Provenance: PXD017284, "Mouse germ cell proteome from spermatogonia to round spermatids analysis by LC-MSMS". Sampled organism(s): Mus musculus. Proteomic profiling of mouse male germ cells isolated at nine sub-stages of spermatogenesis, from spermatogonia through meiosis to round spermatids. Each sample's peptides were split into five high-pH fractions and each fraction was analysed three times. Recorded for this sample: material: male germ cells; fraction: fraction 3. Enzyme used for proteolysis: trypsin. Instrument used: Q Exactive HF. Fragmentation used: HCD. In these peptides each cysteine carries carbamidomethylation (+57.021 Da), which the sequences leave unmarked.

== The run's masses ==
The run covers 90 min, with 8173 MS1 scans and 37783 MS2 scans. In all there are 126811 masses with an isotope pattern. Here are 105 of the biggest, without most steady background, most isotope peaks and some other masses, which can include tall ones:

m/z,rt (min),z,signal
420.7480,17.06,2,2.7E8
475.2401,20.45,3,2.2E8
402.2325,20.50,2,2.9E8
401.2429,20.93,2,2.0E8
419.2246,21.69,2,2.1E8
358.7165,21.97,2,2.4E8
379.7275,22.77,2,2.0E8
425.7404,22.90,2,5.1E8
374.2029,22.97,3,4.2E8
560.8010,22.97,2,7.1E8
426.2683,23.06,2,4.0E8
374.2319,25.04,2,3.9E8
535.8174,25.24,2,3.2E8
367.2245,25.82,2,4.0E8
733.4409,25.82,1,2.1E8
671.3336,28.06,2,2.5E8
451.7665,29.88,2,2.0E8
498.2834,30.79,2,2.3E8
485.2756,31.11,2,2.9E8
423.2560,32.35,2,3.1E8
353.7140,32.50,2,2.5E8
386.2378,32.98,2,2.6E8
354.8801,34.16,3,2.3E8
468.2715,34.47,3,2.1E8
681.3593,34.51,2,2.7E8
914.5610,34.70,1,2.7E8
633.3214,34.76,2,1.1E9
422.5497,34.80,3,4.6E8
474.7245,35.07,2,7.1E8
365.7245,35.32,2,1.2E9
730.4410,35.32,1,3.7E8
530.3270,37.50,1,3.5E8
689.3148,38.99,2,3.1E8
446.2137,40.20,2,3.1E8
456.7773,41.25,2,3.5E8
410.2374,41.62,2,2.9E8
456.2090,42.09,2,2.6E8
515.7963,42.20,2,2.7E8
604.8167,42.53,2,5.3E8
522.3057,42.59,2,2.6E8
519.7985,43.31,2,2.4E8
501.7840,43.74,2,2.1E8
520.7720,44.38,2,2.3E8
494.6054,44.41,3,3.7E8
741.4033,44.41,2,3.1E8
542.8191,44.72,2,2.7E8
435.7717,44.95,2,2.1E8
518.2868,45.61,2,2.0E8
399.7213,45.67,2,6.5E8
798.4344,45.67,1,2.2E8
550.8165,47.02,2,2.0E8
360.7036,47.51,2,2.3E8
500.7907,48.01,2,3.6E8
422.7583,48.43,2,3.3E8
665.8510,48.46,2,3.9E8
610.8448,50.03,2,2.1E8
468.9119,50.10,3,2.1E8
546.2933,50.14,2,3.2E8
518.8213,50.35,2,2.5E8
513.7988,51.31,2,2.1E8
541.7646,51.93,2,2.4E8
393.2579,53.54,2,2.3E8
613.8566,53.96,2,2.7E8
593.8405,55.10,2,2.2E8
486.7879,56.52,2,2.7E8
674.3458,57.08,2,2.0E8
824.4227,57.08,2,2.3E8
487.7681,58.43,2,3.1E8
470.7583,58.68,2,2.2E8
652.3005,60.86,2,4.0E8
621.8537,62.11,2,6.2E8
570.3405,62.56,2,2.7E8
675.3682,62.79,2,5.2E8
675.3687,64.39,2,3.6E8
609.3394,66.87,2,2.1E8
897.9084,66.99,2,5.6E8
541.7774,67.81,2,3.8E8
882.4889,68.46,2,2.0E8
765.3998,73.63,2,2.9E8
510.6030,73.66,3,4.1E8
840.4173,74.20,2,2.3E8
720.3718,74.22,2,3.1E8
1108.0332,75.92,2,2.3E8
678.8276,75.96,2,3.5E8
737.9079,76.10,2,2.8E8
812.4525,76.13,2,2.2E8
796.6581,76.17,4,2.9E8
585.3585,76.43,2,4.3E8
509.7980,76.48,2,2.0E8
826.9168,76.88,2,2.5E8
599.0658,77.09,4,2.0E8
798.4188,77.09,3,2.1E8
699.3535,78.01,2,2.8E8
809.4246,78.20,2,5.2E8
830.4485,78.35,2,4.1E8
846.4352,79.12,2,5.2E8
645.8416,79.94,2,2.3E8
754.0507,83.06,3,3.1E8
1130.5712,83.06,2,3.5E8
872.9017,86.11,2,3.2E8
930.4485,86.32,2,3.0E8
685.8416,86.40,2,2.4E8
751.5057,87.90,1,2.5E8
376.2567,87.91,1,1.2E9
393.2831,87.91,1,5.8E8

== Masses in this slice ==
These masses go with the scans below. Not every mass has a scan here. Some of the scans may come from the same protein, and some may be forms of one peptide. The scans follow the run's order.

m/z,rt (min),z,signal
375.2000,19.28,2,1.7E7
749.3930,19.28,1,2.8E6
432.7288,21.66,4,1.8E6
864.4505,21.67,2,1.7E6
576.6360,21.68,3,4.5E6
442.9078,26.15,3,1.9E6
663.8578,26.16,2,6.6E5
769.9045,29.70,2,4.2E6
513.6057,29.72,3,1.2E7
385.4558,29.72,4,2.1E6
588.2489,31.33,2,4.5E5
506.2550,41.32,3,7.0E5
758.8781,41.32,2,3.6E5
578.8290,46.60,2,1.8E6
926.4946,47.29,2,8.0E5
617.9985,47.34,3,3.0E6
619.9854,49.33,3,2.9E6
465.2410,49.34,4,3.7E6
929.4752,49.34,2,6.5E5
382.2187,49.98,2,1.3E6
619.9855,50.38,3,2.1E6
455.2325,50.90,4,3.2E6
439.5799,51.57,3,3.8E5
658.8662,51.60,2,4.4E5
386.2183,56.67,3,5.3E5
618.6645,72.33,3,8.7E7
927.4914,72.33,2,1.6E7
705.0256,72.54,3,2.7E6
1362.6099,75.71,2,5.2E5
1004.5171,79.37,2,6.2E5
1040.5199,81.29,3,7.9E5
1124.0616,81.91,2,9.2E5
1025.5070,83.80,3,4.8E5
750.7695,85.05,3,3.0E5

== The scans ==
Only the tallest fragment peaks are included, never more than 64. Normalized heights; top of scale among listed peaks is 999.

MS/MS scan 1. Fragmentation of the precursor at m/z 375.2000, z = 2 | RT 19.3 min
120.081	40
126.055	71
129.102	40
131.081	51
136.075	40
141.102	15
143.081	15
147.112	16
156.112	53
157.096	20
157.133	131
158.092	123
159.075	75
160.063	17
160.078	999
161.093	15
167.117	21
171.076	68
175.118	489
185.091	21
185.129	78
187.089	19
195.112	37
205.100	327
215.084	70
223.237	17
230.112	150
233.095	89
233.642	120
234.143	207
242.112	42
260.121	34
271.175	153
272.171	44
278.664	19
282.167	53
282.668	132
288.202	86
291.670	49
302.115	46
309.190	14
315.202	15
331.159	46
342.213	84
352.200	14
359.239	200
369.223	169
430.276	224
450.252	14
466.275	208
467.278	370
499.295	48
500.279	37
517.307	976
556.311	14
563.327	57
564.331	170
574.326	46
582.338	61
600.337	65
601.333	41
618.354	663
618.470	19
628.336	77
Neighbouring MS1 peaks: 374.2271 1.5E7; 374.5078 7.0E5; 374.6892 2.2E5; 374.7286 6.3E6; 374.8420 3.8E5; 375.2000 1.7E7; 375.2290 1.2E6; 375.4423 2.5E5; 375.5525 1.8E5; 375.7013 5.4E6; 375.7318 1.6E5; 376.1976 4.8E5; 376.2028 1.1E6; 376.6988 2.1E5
Likeliest peptide: MTSAALR
Conf.: 0.99
Source protein: Aflatoxin B1 aldehyde reductase member 2 (Akr7a2, Q8CG76)
Assigned peaks: 131.081 [int SA-CO], 143.081 [int AA], 157.133 [int AL-CO], 158.092 [y1-NH3], 159.075 [int SA], 175.118 [y1], 185.129 [int AL], 205.100 [a2], 215.084 [b2-H2O], 230.112 [int SAA], 233.095 [b2], 242.112 [int TSA-H2O], 260.121 [int TSA], 271.175 [y2-NH3], 288.202 [y2], 302.115 [b3-H2O], 331.159 [int TSAA], 342.213 [y3-NH3], 359.239 [y3], 430.276 [y4], 499.295 [y5-H2O], 500.279 [y5-NH3], 517.307 [y5], 601.333 [y6-NH3], 618.354 [y6]

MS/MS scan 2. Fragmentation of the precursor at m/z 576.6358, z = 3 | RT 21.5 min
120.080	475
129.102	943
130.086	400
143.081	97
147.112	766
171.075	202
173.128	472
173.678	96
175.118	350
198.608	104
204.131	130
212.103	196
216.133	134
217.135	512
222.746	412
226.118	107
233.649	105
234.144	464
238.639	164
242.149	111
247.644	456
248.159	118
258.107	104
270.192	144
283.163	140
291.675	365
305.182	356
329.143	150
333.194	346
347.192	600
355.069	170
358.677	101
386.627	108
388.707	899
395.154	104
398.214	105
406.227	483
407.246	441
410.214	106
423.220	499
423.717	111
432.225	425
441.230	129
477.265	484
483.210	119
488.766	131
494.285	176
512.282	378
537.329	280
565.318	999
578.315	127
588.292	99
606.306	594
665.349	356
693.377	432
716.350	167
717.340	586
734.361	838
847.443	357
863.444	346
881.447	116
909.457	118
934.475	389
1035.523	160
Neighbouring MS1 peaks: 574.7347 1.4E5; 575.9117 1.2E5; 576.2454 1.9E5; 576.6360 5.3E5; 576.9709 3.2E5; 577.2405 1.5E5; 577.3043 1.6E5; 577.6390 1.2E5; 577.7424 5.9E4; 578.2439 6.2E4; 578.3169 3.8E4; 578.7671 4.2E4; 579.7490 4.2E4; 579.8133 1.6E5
Likeliest peptide: RLHSAQTSIQEATASK
Conf.: 0.99
Source protein: Nuclear pore membrane glycoprotein 210 (Nup210, Q9QY81)
Assigned peaks: 129.102 [y1-H2O], 130.086 [y1-NH3], 147.112 [y1], 204.131 [b3^2], 216.133 [y2-H2O], 234.144 [y2], 238.639 [b4-H2O^2], 242.149 [int IQ], 247.644 [b4^2], 258.107 [int QE], 270.192 [b2], 283.163 [b5^2], 305.182 [y3], 329.143 [int QEA], 347.192 [b6^2], 358.677 [y7-H2O^2], 388.707 [b7-H2O^2], 406.227 [y4], 407.246 [b3], 432.225 [b8-H2O^2], 441.230 [b8^2], 477.265 [y5], 488.766 [b9-H2O^2], 494.285 [b4], 565.318 [b5], 588.292 [y6-H2O], 606.306 [y6], 693.377 [b6], 716.350 [y7-H2O], 717.340 [y7-NH3], 734.361 [y7], 847.443 [y8], 863.444 [b8-H2O], 881.447 [b8], 934.475 [y9], 1035.523 [y10]

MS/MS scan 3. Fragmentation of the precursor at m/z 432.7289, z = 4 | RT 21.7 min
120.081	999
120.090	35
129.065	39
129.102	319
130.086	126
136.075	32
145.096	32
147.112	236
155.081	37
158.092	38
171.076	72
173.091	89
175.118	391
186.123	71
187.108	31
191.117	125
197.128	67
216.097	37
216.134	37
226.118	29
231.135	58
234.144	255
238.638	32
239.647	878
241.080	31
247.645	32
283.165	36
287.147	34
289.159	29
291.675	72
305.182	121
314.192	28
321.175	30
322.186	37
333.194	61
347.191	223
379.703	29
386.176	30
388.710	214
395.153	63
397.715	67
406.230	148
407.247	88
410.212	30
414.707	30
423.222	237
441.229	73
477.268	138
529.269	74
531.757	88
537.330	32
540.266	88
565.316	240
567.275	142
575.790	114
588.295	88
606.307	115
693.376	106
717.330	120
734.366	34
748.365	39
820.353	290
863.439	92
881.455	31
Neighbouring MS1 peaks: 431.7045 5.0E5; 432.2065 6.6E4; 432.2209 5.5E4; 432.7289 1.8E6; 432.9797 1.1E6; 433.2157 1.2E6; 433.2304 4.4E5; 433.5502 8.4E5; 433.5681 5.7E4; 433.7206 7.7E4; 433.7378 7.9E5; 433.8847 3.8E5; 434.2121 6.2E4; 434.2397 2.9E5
Same neutral mass as scan 2, at another charge and at about the same time. Recurring here: scan 2's b8^2, y1, y2, y3, y4, y5, y6 and y7.
Likeliest peptide: RLHSAQTSIQEATASK
Conf.: 0.99
Source protein: Nuclear pore membrane glycoprotein 210 (Nup210, Q9QY81)
Assigned peaks: 129.102 [y1-H2O], 130.086 [y1-NH3], 147.112 [y1], 216.134 [y2-H2O], 234.144 [y2], 238.638 [b4-H2O^2], 247.645 [b4^2], 283.165 [b5^2], 305.182 [y3], 347.191 [b6^2], 388.710 [b7-H2O^2], 397.715 [b7^2], 406.230 [y4], 407.247 [b3], 441.229 [b8^2], 477.268 [y5], 565.316 [b5], 588.295 [y6-H2O], 606.307 [y6], 693.376 [b6], 717.330 [y7-NH3], 734.366 [y7], 863.439 [b8-H2O], 881.455 [b8]

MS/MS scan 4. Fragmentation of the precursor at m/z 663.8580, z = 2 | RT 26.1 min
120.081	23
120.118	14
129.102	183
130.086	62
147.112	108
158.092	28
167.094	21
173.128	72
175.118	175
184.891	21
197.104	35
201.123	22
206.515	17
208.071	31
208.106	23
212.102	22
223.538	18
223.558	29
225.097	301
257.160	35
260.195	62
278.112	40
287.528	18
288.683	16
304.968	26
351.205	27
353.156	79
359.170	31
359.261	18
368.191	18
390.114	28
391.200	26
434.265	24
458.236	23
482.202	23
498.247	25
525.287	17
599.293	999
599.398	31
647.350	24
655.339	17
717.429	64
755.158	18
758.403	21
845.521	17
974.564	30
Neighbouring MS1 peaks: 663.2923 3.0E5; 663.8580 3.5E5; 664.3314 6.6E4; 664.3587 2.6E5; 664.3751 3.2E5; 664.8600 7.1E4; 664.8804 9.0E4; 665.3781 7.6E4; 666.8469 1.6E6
Likeliest peptide: SHQEKPNFVIK
Conf.: 0.99
Source protein: Histidine--tRNA ligase, mitochondrial (Hars2, Q99KK9)
Assigned peaks: 120.081 [imm. F], 129.102 [y1-H2O], 130.086 [y1-NH3], 147.112 [y1], 197.104 [a2], 225.097 [b2], 260.195 [y2], 353.156 [b3], 359.170 [int PNF], 359.261 [y3], 458.236 [int PNFV], 482.202 [b4], 655.339 [prec-NH3^2], 717.429 [y6], 845.521 [y7], 974.564 [y8]

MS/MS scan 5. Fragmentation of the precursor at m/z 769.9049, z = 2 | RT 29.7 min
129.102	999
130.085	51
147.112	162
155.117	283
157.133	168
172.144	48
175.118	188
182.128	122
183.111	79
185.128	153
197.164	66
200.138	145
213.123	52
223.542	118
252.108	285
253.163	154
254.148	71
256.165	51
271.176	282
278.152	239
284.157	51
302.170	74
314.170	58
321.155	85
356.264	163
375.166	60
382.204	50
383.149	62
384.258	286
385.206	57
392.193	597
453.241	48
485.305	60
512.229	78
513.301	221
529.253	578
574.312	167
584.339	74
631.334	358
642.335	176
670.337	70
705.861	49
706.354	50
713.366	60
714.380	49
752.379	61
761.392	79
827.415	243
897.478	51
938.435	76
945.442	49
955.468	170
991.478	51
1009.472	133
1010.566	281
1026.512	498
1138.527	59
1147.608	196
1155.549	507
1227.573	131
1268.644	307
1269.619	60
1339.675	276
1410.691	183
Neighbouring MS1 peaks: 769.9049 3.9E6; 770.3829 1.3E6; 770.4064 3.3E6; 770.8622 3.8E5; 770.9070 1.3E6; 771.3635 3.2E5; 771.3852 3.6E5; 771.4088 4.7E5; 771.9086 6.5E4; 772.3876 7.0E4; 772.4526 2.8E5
Likeliest peptide: KAALEAQNALHNMK
Conf.: 0.99
Source protein: CUGBP Elav-like family member 1 (Celf1, P28659)
Assigned peaks: 129.102 [y1-H2O], 130.085 [y1-NH3], 147.112 [y1], 157.133 [int AL-CO], 172.144 [a2], 182.128 [b2-H2O], 183.111 [b2-NH3], 185.128 [int AL], 200.138 [b2], 252.108 [int HN], 253.163 [b3-H2O], 254.148 [b3-NH3], 256.165 [int AAL], 271.176 [b3], 278.152 [y2], 314.170 [int ALE], 356.264 [a4], 375.166 [y3-NH3], 383.149 [int HNM], 384.258 [b4], 385.206 [int AALE], 392.193 [y3], 485.305 [a5], 512.229 [y4-NH3], 513.301 [b5], 529.253 [y4], 574.312 [b11^2], 584.339 [b6], 631.334 [b12^2], 642.335 [y5], 670.337 [y12^2], 705.861 [y13^2], 713.366 [y6], 761.392 [prec-NH3^2], 827.415 [y7], 897.478 [b9], 938.435 [y8-NH3], 955.468 [y8], 1009.472 [y9-NH3], 1010.566 [b10], 1026.512 [y9], 1138.527 [y10-NH3], 1147.608 [b11], 1155.549 [y10], 1268.644 [y11], 1339.675 [y12], 1410.691 [y13]

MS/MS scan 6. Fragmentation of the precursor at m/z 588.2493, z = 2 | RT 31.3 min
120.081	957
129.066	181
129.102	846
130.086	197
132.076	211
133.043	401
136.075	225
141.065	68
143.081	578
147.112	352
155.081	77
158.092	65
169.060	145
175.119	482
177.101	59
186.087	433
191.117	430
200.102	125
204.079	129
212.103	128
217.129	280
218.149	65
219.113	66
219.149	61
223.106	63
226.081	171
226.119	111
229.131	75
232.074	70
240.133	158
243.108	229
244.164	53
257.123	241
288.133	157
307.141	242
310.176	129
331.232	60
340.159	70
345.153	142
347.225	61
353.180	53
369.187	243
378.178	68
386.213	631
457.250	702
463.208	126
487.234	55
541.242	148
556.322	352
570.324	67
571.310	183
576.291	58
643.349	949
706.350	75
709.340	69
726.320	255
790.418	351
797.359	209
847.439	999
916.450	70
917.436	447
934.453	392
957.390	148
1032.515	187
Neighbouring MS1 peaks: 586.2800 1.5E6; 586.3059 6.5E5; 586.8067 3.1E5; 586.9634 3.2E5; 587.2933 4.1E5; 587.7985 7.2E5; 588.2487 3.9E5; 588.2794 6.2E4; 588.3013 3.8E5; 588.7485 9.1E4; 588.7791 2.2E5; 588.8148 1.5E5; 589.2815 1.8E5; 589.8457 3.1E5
Likeliest peptide: AFCAGQYACK
Conf.: 0.99
Source protein: KICSTOR complex protein ITFG2 (Itfg2, Q91WI7)
Assigned peaks: 120.081 [imm. F], 129.102 [y1-H2O], 130.086 [y1-NH3], 133.043 [imm. C(cam)], 136.075 [imm. Y], 147.112 [y1], 191.117 [a2], 219.113 [b2], 257.123 [int AGQ], 307.141 [y2], 378.178 [y3], 541.242 [y4], 726.320 [y6], 797.359 [y7], 957.390 [y8]
Probable co-eluting peptide: AAGQGFSVAPNR [z=2] - 143.081 [b2], 175.119 [y1], 200.102 [b3], 386.213 [y3], 457.250 [y4], 643.349 [y6], 790.418 [y7], 847.439 [y8], 1032.515 [y10]

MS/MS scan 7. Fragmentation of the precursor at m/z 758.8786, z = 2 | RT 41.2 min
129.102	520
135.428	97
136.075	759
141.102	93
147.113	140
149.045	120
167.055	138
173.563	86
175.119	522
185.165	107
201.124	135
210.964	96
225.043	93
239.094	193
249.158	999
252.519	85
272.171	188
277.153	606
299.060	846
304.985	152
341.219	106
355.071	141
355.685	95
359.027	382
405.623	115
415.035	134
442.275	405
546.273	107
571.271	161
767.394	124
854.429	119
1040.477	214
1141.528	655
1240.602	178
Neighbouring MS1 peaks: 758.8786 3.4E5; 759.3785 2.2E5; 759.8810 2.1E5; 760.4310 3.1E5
Likeliest peptide: YLVTGESGHMPAVR
Conf.: 0.99
Source protein: Mitogen-activated protein kinase-binding protein 1 (Mapkbp1, Q6NS57)
Assigned peaks: 136.075 [imm. Y], 175.119 [y1], 201.124 [int VT], 249.158 [a2], 277.153 [b2], 442.275 [y4], 571.271 [y11^2], 767.394 [y7], 854.429 [y8], 1141.528 [y11], 1240.602 [y12]

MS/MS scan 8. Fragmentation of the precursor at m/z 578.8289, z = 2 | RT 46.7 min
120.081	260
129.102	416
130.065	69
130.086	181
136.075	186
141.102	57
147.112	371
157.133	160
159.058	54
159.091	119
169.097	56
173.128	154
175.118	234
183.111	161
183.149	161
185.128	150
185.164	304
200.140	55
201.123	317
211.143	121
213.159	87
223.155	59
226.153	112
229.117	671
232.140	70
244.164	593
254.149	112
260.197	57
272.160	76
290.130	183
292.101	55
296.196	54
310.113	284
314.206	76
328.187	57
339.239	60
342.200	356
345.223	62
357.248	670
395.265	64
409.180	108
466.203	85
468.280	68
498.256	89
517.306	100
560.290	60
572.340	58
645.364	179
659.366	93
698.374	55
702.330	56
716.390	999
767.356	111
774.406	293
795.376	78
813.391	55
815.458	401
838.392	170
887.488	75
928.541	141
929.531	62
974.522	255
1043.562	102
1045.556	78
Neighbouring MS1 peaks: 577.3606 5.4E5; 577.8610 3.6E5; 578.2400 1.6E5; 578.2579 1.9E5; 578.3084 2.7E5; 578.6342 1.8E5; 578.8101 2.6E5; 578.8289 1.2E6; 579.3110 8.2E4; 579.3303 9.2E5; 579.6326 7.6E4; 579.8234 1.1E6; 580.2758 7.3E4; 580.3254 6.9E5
Likeliest peptide: LDLVGSSQPIK
Conf.: 0.99
Source protein: Ubiquitin carboxyl-terminal hydrolase 24 (Usp24, B1AY13)
Assigned peaks: 129.102 [y1-H2O], 130.086 [y1-NH3], 147.112 [y1], 183.149 [int PI-CO], 185.164 [int LV-CO], 201.123 [a2], 211.143 [int PI], 213.159 [int LV], 229.117 [b2], 260.197 [y2], 314.206 [a3], 328.187 [int DLV], 339.239 [y3-H2O], 342.200 [b3], 357.248 [y3], 468.280 [y4-NH3], 572.340 [y5], 659.366 [y6], 698.374 [y7-H2O], 716.390 [y7], 815.458 [y8], 928.541 [y9], 1043.562 [y10]
Probable co-eluting peptide: LASIEQATGIR [z=2] - 175.118 [y1], 185.128 [b2], 272.160 [b3], 345.223 [y3], 517.306 [y5], 645.364 [y6], 774.406 [y7], 887.488 [y8], 974.522 [y9], 1045.556 [y10]

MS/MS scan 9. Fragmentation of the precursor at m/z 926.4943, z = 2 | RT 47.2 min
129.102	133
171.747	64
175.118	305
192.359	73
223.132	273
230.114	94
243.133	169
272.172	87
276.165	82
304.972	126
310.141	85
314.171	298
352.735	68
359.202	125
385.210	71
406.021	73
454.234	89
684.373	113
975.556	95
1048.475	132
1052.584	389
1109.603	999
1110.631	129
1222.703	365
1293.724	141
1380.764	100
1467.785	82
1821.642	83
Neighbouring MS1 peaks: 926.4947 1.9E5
Likeliest peptide: LEAASSALGGPTLTHAVTR
Conf.: 0.99
Source protein: Ubiquitin carboxyl-terminal hydrolase 24 (Usp24, B1AY13)
Assigned peaks: 175.118 [y1], 230.114 [int AAS], 243.133 [b2], 276.165 [y2], 314.171 [b3], 385.210 [b4], 454.234 [b5-H2O], 684.373 [y6], 1052.584 [y10], 1109.603 [y11], 1293.724 [y13], 1380.764 [y14], 1467.785 [y15]

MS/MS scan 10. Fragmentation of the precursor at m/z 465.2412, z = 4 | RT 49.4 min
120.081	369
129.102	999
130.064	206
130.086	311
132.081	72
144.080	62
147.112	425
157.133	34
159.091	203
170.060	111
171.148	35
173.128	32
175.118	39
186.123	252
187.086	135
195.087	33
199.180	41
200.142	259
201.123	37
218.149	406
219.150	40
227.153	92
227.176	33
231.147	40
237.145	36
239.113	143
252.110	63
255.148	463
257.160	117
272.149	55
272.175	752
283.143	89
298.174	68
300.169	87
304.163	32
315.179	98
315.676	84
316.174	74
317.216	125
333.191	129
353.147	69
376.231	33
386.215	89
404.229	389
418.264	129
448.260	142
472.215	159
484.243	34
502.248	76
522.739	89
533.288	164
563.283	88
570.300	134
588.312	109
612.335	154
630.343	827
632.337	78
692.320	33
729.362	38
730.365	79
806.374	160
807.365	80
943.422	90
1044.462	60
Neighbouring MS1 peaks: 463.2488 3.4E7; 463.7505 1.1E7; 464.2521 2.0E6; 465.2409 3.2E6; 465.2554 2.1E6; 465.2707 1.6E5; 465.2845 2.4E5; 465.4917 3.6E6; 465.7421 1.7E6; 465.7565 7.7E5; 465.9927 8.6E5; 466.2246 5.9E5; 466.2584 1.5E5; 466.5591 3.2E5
Likeliest peptide: AGKFPSLLTHNEN[Deamidated]MVAK
Conf.: 0.98
Source protein: Large ribosomal subunit protein uL1 (Rpl10a, P53026)
Assigned peaks: 120.081 [b3-H2O^2], 129.102 [y1-H2O], 130.086 [y1-NH3], 147.112 [y1], 201.123 [y2-NH3], 218.149 [y2], 257.160 [b3], 298.174 [int PSL], 317.216 [y3], 333.191 [int GKF], 376.231 [a4], 386.215 [b4-H2O], 404.229 [b4], 448.260 [y4], 472.215 [y8^2], 484.243 [b5-NH3], 522.739 [y9^2], 563.283 [y5], 570.300 [b6-H2O], 588.312 [b6], 692.320 [y6], 806.374 [y7], 943.422 [y8], 1044.462 [y9]

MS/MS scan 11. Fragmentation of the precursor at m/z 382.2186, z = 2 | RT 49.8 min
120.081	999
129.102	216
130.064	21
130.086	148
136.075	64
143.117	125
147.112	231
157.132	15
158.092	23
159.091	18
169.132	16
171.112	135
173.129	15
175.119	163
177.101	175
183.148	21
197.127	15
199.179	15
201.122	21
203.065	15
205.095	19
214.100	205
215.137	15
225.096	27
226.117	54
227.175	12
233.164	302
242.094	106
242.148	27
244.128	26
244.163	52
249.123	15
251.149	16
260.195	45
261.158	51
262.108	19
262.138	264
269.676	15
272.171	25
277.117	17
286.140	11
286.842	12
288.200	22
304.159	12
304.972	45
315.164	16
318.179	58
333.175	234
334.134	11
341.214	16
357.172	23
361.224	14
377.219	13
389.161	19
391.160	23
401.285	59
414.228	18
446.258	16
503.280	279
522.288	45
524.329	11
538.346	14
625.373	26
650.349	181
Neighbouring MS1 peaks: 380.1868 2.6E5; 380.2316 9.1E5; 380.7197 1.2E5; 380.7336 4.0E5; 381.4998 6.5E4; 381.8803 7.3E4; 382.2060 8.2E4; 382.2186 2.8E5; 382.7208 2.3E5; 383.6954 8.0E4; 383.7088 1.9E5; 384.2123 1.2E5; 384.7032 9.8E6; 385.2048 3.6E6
Likeliest peptide: LFGIADK
Conf.: 0.98
Source protein: Histidine--tRNA ligase, mitochondrial (Hars2, Q99KK9)
Assigned peaks: 120.081 [imm. F], 129.102 [y1-H2O], 130.086 [y1-NH3], 143.117 [int GI-CO], 147.112 [y1], 171.112 [int GI], 177.101 [int FG-CO], 205.095 [int FG], 233.164 [a2], 242.148 [int GIA], 244.128 [y2-H2O], 261.158 [b2], 262.138 [y2], 315.164 [y3-H2O], 318.179 [b3], 333.175 [y3], 357.172 [int GIAD], 446.258 [y4], 503.280 [y5], 650.349 [y6]

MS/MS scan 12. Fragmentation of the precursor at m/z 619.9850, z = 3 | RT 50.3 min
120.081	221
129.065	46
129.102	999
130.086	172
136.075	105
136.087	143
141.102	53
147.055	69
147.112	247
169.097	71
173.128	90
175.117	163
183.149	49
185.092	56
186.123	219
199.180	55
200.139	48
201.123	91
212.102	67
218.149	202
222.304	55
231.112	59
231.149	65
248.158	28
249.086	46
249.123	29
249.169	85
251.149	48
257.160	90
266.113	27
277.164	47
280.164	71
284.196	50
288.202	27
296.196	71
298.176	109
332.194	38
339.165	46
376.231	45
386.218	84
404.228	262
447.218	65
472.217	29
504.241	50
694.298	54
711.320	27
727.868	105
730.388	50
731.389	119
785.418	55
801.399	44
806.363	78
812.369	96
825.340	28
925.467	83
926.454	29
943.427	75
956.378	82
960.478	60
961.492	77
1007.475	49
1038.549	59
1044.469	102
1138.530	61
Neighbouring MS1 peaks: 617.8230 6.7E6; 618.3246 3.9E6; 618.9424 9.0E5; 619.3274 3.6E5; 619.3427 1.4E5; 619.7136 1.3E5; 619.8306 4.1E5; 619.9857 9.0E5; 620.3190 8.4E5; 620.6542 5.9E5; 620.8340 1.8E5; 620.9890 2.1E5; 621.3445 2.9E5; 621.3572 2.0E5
Same neutral mass as scan 10, in a different charge state. A modification may sit on another residue here, which would move the fragments between the two sites. The peaks in common include scan 10's b3, b4, y1, y2, y7, y8, y8^2 and y9.
Likeliest peptide: AGKFPSLLTHN[Deamidated]ENMVAK
Conf.: 0.55
Could also be: AGKFPSLLTHNEN[Deamidated]MVAK (0.40)
Source protein: Large ribosomal subunit protein uL1 (Rpl10a, P53026)
Assigned peaks (first sequence): 120.081 [b3-H2O^2], 129.065 [b2], 129.102 [y1-H2O], 130.086 [y1-NH3], 147.112 [y1], 200.139 [y2-H2O], 201.123 [y2-NH3], 218.149 [y2], 257.160 [b3], 280.164 [int PSL-H2O], 298.176 [int PSL], 376.231 [a4], 386.218 [b4-H2O], 404.228 [b4], 472.217 [y8^2], 727.868 [y13^2], 801.399 [y14^2], 806.363 [y7], 943.427 [y8], 1044.469 [y9]

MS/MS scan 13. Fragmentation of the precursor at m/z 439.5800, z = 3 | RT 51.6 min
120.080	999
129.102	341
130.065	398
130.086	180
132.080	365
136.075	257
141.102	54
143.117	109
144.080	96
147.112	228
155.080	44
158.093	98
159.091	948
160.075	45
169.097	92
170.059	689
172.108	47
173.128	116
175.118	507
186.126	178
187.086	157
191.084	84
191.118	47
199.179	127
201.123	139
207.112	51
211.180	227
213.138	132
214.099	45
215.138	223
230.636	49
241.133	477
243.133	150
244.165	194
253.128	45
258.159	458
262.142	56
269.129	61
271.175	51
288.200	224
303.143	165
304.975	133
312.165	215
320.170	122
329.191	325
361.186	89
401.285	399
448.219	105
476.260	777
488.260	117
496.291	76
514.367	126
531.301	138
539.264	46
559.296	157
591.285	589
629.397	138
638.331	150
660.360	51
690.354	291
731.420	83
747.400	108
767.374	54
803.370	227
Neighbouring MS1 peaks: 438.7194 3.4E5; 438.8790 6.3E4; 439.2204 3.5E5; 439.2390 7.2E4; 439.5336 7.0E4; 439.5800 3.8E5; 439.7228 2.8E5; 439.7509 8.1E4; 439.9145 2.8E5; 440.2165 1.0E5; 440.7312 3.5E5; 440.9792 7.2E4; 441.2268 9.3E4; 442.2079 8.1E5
Likeliest peptide: YRPAAEDILLR
Conf.: 0.99
Source protein: Dynein regulatory complex protein 8 (Efcab2, Q9CQ46)
Assigned peaks: 136.075 [imm. Y], 158.093 [y1-NH3], 175.118 [y1], 271.175 [y2-NH3], 288.200 [y2], 303.143 [b2-NH3], 320.170 [b2], 401.285 [y3], 488.260 [b4], 514.367 [y4], 531.301 [a5], 559.296 [b5], 629.397 [y5], 803.370 [b7]
Probable co-eluting peptide: WVDFPGR [z=2] - 329.191 [y3], 476.260 [y4], 591.285 [y5], 690.354 [y6]

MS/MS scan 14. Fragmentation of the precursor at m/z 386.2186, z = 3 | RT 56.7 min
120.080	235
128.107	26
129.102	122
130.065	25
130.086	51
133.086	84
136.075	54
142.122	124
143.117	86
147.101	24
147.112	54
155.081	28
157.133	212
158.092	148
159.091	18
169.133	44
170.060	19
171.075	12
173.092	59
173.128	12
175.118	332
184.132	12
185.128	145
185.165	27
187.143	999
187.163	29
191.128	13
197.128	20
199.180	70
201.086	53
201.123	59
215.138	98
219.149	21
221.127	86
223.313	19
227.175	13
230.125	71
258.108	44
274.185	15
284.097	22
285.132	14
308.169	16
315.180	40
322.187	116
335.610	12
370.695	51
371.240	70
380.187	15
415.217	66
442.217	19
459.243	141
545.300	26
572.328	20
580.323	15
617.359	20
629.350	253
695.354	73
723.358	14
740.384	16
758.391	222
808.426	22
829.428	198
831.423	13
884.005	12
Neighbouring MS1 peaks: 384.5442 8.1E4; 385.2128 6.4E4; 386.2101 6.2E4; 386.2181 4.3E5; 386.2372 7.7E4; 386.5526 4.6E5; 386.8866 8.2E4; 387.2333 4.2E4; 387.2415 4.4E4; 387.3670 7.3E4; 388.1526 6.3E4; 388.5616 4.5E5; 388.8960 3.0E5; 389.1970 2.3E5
Likeliest peptide: TILAEGLHFR
Conf.: 0.99
Source protein: Prohibitin-2 (Phb2, O35129)
Assigned peaks: 120.080 [imm. F], 157.133 [int LA-CO], 158.092 [y1-NH3], 173.092 [int AE-CO], 175.118 [y1], 185.128 [int LA], 187.143 [a2], 197.128 [b2-H2O], 199.180 [int IL-CO], 201.086 [int AE], 215.138 [b2], 227.175 [int IL], 230.125 [y3^2], 258.108 [int AEG], 285.132 [int HF], 308.169 [int GLH], 315.180 [y5^2], 322.187 [y2], 370.695 [y6-H2O^2], 415.217 [y7^2], 442.217 [y3-NH3], 459.243 [y3], 572.328 [y4], 629.350 [y5], 740.384 [y6-H2O], 758.391 [y6], 829.428 [y7]

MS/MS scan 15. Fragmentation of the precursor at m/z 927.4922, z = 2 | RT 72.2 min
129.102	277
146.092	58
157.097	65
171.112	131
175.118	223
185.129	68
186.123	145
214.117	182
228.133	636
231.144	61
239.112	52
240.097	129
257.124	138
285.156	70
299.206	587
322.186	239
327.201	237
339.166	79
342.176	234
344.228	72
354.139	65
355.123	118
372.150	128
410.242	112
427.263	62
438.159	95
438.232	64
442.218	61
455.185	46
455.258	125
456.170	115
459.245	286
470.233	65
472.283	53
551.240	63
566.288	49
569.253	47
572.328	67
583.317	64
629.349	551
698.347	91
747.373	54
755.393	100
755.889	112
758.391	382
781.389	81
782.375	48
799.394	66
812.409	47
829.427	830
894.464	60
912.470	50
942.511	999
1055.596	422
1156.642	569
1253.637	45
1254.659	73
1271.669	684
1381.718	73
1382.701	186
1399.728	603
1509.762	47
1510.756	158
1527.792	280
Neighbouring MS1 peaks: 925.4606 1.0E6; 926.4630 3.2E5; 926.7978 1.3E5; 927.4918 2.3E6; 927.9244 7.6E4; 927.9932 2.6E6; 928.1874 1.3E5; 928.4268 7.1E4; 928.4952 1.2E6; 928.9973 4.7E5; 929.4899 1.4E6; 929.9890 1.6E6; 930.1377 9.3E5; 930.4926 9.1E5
Against scan 14, the neutral mass is about 697.34 Da heavier. Recurring here: that scan's y1, y2, y3, y4, y5, y6 and y7. Shifted by that mass: scan 14's b2 to 912.470 (b9 here).
Likeliest peptide: IGGVQQDTILAEGLHFR
Conf.: 0.99
Source protein: Prohibitin-2 (Phb2, O35129)
Assigned peaks: 129.102 [int GV-CO], 157.097 [int GV], 171.112 [b2], 175.118 [y1], 185.129 [int LA], 214.117 [int GGV], 228.133 [b3], 257.124 [int QQ], 285.156 [int GVQ], 299.206 [a4], 322.186 [y2], 327.201 [b4], 342.176 [int GGVQ], 372.150 [int QQD], 427.263 [a5], 438.232 [b5-NH3], 442.218 [y3-NH3], 455.258 [b5], 459.245 [y3], 566.288 [b6-NH3], 572.328 [y4], 583.317 [b6], 629.349 [y5], 698.347 [b7], 755.393 [y13-H2O^2], 755.889 [y13-NH3^2], 758.391 [y6], 799.394 [b8], 812.409 [y7-NH3], 829.427 [y7], 894.464 [b9-H2O], 912.470 [b9], 942.511 [y8], 1055.596 [y9], 1156.642 [y10], 1271.669 [y11], 1381.718 [y12-H2O], 1382.701 [y12-NH3], 1399.728 [y12], 1509.762 [y13-H2O], 1510.756 [y13-NH3], 1527.792 [y13]

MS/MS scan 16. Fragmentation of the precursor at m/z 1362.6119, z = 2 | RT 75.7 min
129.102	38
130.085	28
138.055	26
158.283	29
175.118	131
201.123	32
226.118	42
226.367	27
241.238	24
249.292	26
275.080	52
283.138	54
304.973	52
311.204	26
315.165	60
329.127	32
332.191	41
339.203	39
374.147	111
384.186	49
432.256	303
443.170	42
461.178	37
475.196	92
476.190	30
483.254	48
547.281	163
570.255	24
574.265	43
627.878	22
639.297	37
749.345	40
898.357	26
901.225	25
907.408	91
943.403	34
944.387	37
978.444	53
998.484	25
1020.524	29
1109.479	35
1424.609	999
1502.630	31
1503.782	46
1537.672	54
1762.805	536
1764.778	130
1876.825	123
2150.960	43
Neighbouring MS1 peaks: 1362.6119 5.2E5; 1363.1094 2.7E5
Likeliest peptide: TVNCVSWNPQIPSMMASASDDGTVR at M+1
Conf.: 0.99
Source protein: WD repeat-containing protein 26 (Wdr26, Q8C6G8)
Assigned peaks: 175.118 [y1], 201.123 [b2], 226.118 [int PQ], 275.080 [int NC], 315.165 [b3], 339.203 [int PQI], 374.147 [int VNC], 432.256 [y4], 461.178 [int NCVS], 475.196 [b4], 547.281 [y5], 574.265 [b5], 749.345 [y7], 907.408 [y9], 943.403 [b8-H2O], 944.387 [b8-NH3], 978.444 [y10], 1109.479 [y11], 1424.609 [y14], 1537.672 [y15], 1762.805 [y17], 1876.825 [y18]

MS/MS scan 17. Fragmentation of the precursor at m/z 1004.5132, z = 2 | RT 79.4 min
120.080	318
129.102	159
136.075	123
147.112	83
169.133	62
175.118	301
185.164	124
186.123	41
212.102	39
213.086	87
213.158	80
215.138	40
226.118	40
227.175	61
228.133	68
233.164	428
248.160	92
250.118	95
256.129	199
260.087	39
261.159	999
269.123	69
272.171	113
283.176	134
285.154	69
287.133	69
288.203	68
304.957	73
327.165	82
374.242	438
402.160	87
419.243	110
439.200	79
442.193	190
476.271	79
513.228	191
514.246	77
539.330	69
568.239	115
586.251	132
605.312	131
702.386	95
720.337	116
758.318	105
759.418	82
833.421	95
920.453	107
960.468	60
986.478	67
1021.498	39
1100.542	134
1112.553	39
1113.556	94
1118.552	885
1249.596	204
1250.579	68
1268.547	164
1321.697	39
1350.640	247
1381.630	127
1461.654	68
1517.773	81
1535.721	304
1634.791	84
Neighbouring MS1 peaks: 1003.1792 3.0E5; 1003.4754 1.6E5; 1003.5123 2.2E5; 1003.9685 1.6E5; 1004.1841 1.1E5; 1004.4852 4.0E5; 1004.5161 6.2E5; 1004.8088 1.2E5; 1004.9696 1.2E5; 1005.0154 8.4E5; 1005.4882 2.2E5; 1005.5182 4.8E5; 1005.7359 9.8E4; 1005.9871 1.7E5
Likeliest peptide: FLLVGQTMPTSLDEDLTK
Conf.: 0.99
Source protein: Ubiquitin carboxyl-terminal hydrolase 24 (Usp24, B1AY13)
Assigned peaks: 120.080 [imm. F], 129.102 [y1-H2O], 147.112 [y1], 185.164 [int LV-CO], 213.158 [int LV], 215.138 [int LT], 227.175 [int LL], 233.164 [a2], 248.160 [y2], 261.159 [b2], 269.123 [int GQT-H2O], 285.154 [int VGQ], 287.133 [int GQT], 374.242 [b3], 476.271 [y4], 514.246 [int PTSLD], 605.312 [y5], 720.337 [y6], 833.421 [y7], 920.453 [y8], 1021.498 [y9], 1100.542 [y10-H2O], 1118.552 [y10], 1249.596 [y11], 1350.640 [y12], 1535.721 [y14], 1634.791 [y15]

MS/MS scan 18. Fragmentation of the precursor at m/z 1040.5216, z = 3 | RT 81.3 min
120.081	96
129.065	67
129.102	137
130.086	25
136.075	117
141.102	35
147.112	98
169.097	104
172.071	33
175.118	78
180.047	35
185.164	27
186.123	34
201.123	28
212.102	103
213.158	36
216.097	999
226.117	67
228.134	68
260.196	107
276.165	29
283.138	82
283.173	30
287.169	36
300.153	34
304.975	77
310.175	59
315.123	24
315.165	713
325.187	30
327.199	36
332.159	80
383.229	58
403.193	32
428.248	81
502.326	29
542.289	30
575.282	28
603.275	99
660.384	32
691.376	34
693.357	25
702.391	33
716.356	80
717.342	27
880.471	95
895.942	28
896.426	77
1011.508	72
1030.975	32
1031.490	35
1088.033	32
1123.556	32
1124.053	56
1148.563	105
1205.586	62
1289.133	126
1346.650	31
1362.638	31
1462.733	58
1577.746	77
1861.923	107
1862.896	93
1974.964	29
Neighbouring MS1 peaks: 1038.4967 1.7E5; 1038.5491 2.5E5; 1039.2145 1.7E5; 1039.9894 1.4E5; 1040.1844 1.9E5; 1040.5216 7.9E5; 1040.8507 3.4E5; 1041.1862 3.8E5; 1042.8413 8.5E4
Likeliest peptide: TNVINPAYAAELGQVDNSLHMGYSALEIK at M+1
Conf.: 0.98
Source protein: Krev interaction trapped protein 1 (Krit1, Q6S5J6)
Assigned peaks: 129.102 [y1-H2O], 130.086 [y1-NH3], 136.075 [imm. Y], 141.102 [int PA-CO], 147.112 [y1], 169.097 [int PA], 185.164 [int VI-CO], 201.123 [int SL], 212.102 [int NP], 213.158 [int VI], 216.097 [b2], 228.134 [int IN], 260.196 [y2], 283.138 [int NPA], 287.169 [a3], 300.153 [int ELG], 315.165 [b3], 325.187 [int INP], 327.199 [int NVI], 332.159 [int PAY], 403.193 [int PAYA], 428.248 [b4], 502.326 [y4], 542.289 [b5], 603.275 [int PAYAAE], 660.384 [y6], 693.357 [b7-NH3], 880.471 [y8], 1011.508 [y9], 1088.033 [y20^2], 1123.556 [y21^2], 1124.053 [y21^2 13C], 1148.563 [y10], 1289.133 [y24^2], 1462.733 [y13], 1577.746 [y14], 1861.923 [y17], 1974.964 [y18]

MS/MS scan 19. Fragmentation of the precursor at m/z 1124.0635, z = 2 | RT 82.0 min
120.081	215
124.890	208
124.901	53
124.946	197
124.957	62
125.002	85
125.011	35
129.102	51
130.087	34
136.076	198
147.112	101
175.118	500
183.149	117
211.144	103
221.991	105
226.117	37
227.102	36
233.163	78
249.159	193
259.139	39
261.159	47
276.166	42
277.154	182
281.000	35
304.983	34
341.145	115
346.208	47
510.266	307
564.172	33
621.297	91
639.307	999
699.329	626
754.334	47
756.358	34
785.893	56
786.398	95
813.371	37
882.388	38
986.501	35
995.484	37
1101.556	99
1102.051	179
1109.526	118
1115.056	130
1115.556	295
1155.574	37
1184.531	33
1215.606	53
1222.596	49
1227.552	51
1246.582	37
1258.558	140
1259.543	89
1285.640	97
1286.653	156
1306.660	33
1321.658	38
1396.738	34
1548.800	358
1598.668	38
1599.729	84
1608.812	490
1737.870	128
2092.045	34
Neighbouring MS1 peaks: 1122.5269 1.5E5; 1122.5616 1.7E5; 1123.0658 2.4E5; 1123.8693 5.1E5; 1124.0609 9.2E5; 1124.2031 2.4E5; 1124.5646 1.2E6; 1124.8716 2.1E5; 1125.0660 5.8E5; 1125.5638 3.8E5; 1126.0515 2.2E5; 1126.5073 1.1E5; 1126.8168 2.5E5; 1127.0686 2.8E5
Likeliest peptide: IYLTADNLVLNLQDESFTR with a sodium ion in place of a proton (+21.982 Da) (unlocalised)
Conf.: 0.90
Source protein: Prohibitin-2 (Phb2, O35129)
Assigned peaks: 120.081 [imm. F], 136.076 [imm. Y], 175.118 [y1], 249.159 [a2], 259.139 [b2-H2O], 276.166 [y2], 277.154 [b2], 510.266 [y4], 621.297 [y5-H2O], 639.307 [y5], 699.329 [b6], 754.334 [y6], 813.371 [b7], 882.388 [y7], 995.484 [y8], 1109.526 [y9], 1115.056 [prec-H2O^2], 1115.556 [prec-NH3^2], 1222.596 [y10], 1321.658 [y11], 1548.800 [y13], 1608.812 [b14], 1737.870 [b15]

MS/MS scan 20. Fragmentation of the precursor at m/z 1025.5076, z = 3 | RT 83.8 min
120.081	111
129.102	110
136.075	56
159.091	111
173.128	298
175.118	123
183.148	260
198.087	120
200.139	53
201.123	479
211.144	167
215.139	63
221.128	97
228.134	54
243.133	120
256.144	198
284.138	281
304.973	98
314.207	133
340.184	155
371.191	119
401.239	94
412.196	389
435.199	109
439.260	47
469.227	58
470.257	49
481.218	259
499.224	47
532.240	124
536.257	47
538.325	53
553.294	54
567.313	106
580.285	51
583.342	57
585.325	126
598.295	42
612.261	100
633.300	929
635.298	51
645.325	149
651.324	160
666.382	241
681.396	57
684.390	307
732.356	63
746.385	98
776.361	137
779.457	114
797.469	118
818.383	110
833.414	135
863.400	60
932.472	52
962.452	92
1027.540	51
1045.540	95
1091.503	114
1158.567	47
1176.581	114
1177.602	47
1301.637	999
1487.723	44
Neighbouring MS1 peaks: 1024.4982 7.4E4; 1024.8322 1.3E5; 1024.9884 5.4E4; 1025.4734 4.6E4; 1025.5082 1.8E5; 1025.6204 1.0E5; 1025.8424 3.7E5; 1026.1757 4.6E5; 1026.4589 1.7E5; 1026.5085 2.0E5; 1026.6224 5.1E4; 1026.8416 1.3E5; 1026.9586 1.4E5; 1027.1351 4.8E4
Likeliest peptide: TVISPGFTEIMPWQSVPLEESLPTCQK
Conf.: 0.99
Source protein: DNA topoisomerase 3-beta-1 (Top3b, Q9Z321)
Assigned peaks: 120.081 [imm. F], 129.102 [y1-H2O], 159.091 [imm. W], 173.128 [a2], 183.148 [int PL-CO], 201.123 [b2], 211.144 [int PL], 215.139 [int EI-CO], 243.133 [int EI], 256.144 [int PW-CO], 284.138 [int PW], 314.207 [b3], 340.184 [int PLE], 401.239 [b4], 412.196 [int PWQ], 435.199 [y3], 469.227 [int PLEE], 532.240 [int PGFTE], 536.257 [y4], 598.295 [int PWQSV], 633.300 [y5], 645.325 [int PGFTEI], 651.324 [y11^2], 746.385 [y6], 833.414 [y7], 932.472 [b9], 962.452 [y8], 1027.540 [b10-H2O], 1045.540 [b10], 1091.503 [y9], 1158.567 [b11-H2O], 1176.581 [b11], 1301.637 [y11], 1487.723 [y13]

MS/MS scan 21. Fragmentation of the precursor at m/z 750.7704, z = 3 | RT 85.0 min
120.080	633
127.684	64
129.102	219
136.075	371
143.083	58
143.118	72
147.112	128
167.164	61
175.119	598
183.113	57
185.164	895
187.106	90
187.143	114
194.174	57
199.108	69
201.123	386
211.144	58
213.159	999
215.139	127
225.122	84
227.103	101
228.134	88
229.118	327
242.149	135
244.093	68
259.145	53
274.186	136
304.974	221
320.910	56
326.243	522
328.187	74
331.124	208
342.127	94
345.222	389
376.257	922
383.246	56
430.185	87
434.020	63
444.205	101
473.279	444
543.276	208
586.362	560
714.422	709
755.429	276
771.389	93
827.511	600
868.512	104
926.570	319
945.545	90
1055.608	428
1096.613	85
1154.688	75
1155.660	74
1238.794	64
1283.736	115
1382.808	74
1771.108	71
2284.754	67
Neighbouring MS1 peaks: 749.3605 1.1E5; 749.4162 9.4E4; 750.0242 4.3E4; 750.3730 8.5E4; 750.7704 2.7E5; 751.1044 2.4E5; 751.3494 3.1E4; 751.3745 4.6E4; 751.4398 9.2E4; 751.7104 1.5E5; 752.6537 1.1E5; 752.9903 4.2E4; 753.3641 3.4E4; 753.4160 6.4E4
Likeliest peptide: VIIVSQDLVEVEVLQLQAVR
Conf.: 0.99
Source protein: Nuclear pore membrane glycoprotein 210 (Nup210, Q9QY81)
Assigned peaks: 175.119 [y1], 185.164 [a2], 187.106 [int VS], 201.123 [int DL-CO], 213.159 [b2], 229.118 [int DL], 242.149 [int LQ], 244.093 [int QD], 274.186 [y2], 326.243 [b3], 328.187 [int DLV], 331.124 [int SQD], 345.222 [y3], 444.205 [int SQDL], 473.279 [y4], 586.362 [y5], 714.422 [y6], 755.429 [b7], 827.511 [y7], 868.512 [b8], 926.570 [y8], 1055.608 [y9], 1096.613 [b10], 1154.688 [y10], 1283.736 [y11], 1382.808 [y12]

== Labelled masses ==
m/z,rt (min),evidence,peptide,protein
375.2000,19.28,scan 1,MTSAALR,Akr7a2
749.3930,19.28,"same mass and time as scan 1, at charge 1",MTSAALR,Akr7a2
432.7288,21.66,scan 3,RLHSAQTSIQEATASK,Nup210
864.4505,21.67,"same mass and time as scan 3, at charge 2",RLHSAQTSIQEATASK,Nup210
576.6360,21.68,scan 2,RLHSAQTSIQEATASK,Nup210
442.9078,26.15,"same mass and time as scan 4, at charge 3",SHQEKPNFVIK,Hars2
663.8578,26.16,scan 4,SHQEKPNFVIK,Hars2
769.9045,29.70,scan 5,KAALEAQNALHNMK,Celf1
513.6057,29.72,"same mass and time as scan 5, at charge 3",KAALEAQNALHNMK,Celf1
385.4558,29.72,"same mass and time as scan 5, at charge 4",KAALEAQNALHNMK,Celf1
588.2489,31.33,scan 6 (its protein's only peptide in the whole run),AFCAGQYACK,Itfg2 (rests on one peptide)
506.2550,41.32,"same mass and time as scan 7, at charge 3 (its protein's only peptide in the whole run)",YLVTGESGHMPAVR,Mapkbp1 (rests on one peptide)
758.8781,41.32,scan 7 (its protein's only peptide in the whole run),YLVTGESGHMPAVR,Mapkbp1 (rests on one peptide)
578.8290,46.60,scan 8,LDLVGSSQPIK,Usp24
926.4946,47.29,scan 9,LEAASSALGGPTLTHAVTR,Usp24
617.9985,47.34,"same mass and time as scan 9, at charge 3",LEAASSALGGPTLTHAVTR,Usp24
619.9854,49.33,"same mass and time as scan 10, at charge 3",AGKFPSLLTHNEN[Deamidated]MVAK,Rpl10a
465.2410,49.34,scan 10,AGKFPSLLTHNEN[Deamidated]MVAK,Rpl10a
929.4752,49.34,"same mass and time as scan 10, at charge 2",AGKFPSLLTHNEN[Deamidated]MVAK,Rpl10a
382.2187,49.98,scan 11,LFGIADK,Hars2
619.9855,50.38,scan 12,AGKFPSLLTHN[Deamidated]ENMVAK (site uncertain),Rpl10a
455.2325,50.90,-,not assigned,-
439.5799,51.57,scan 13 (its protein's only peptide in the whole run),YRPAAEDILLR,Efcab2 (rests on one peptide)
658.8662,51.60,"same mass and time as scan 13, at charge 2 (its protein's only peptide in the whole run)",YRPAAEDILLR,Efcab2 (rests on one peptide)
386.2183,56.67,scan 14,TILAEGLHFR,Phb2
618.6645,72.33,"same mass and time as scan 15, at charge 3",IGGVQQDTILAEGLHFR,Phb2
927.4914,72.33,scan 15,IGGVQQDTILAEGLHFR,Phb2
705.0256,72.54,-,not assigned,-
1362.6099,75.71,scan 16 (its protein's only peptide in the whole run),TVNCVSWNPQIPSMMASASDDGTVR at M+1,Wdr26 (rests on one peptide)
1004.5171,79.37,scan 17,FLLVGQTMPTSLDEDLTK,Usp24
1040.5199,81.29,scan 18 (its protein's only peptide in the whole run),TNVINPAYAAELGQVDNSLHMGYSALEIK at M+1,Krit1 (rests on one peptide)
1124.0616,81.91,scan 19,"IYLTADNLVLNLQDESFTR, carrying a sodium ion in place of a proton (+21.982 Da) at an undetermined site",Phb2
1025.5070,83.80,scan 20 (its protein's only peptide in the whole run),TVISPGFTEIMPWQSVPLEESLPTCQK,Top3b (rests on one peptide)
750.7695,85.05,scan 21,VIIVSQDLVEVEVLQLQAVR,Nup210

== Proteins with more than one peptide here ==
- Scans 2, 3 and 21: 2 peptides of Nuclear pore membrane glycoprotein 210 (Nup210, Q9QY81). These scans cover residues 1152-1171 and 1561-1576 of its 1886 residues.
- Scans 4 and 11: 2 peptides of Histidine--tRNA ligase, mitochondrial (Hars2, Q99KK9). These scans cover residues 47-57 and 311-317 of its 505 residues.
- Scans 8, 9 and 17: 3 peptides of Ubiquitin carboxyl-terminal hydrolase 24 (Usp24, B1AY13). These scans cover residues 874-892, 1242-1259 and 1343-1353 of its 2617 residues.
- Scans 14, 15 and 19: 3 peptides of Prohibitin-2 (Phb2, O35129). These scans cover residues 55-71 and 271-289 of its 299 residues.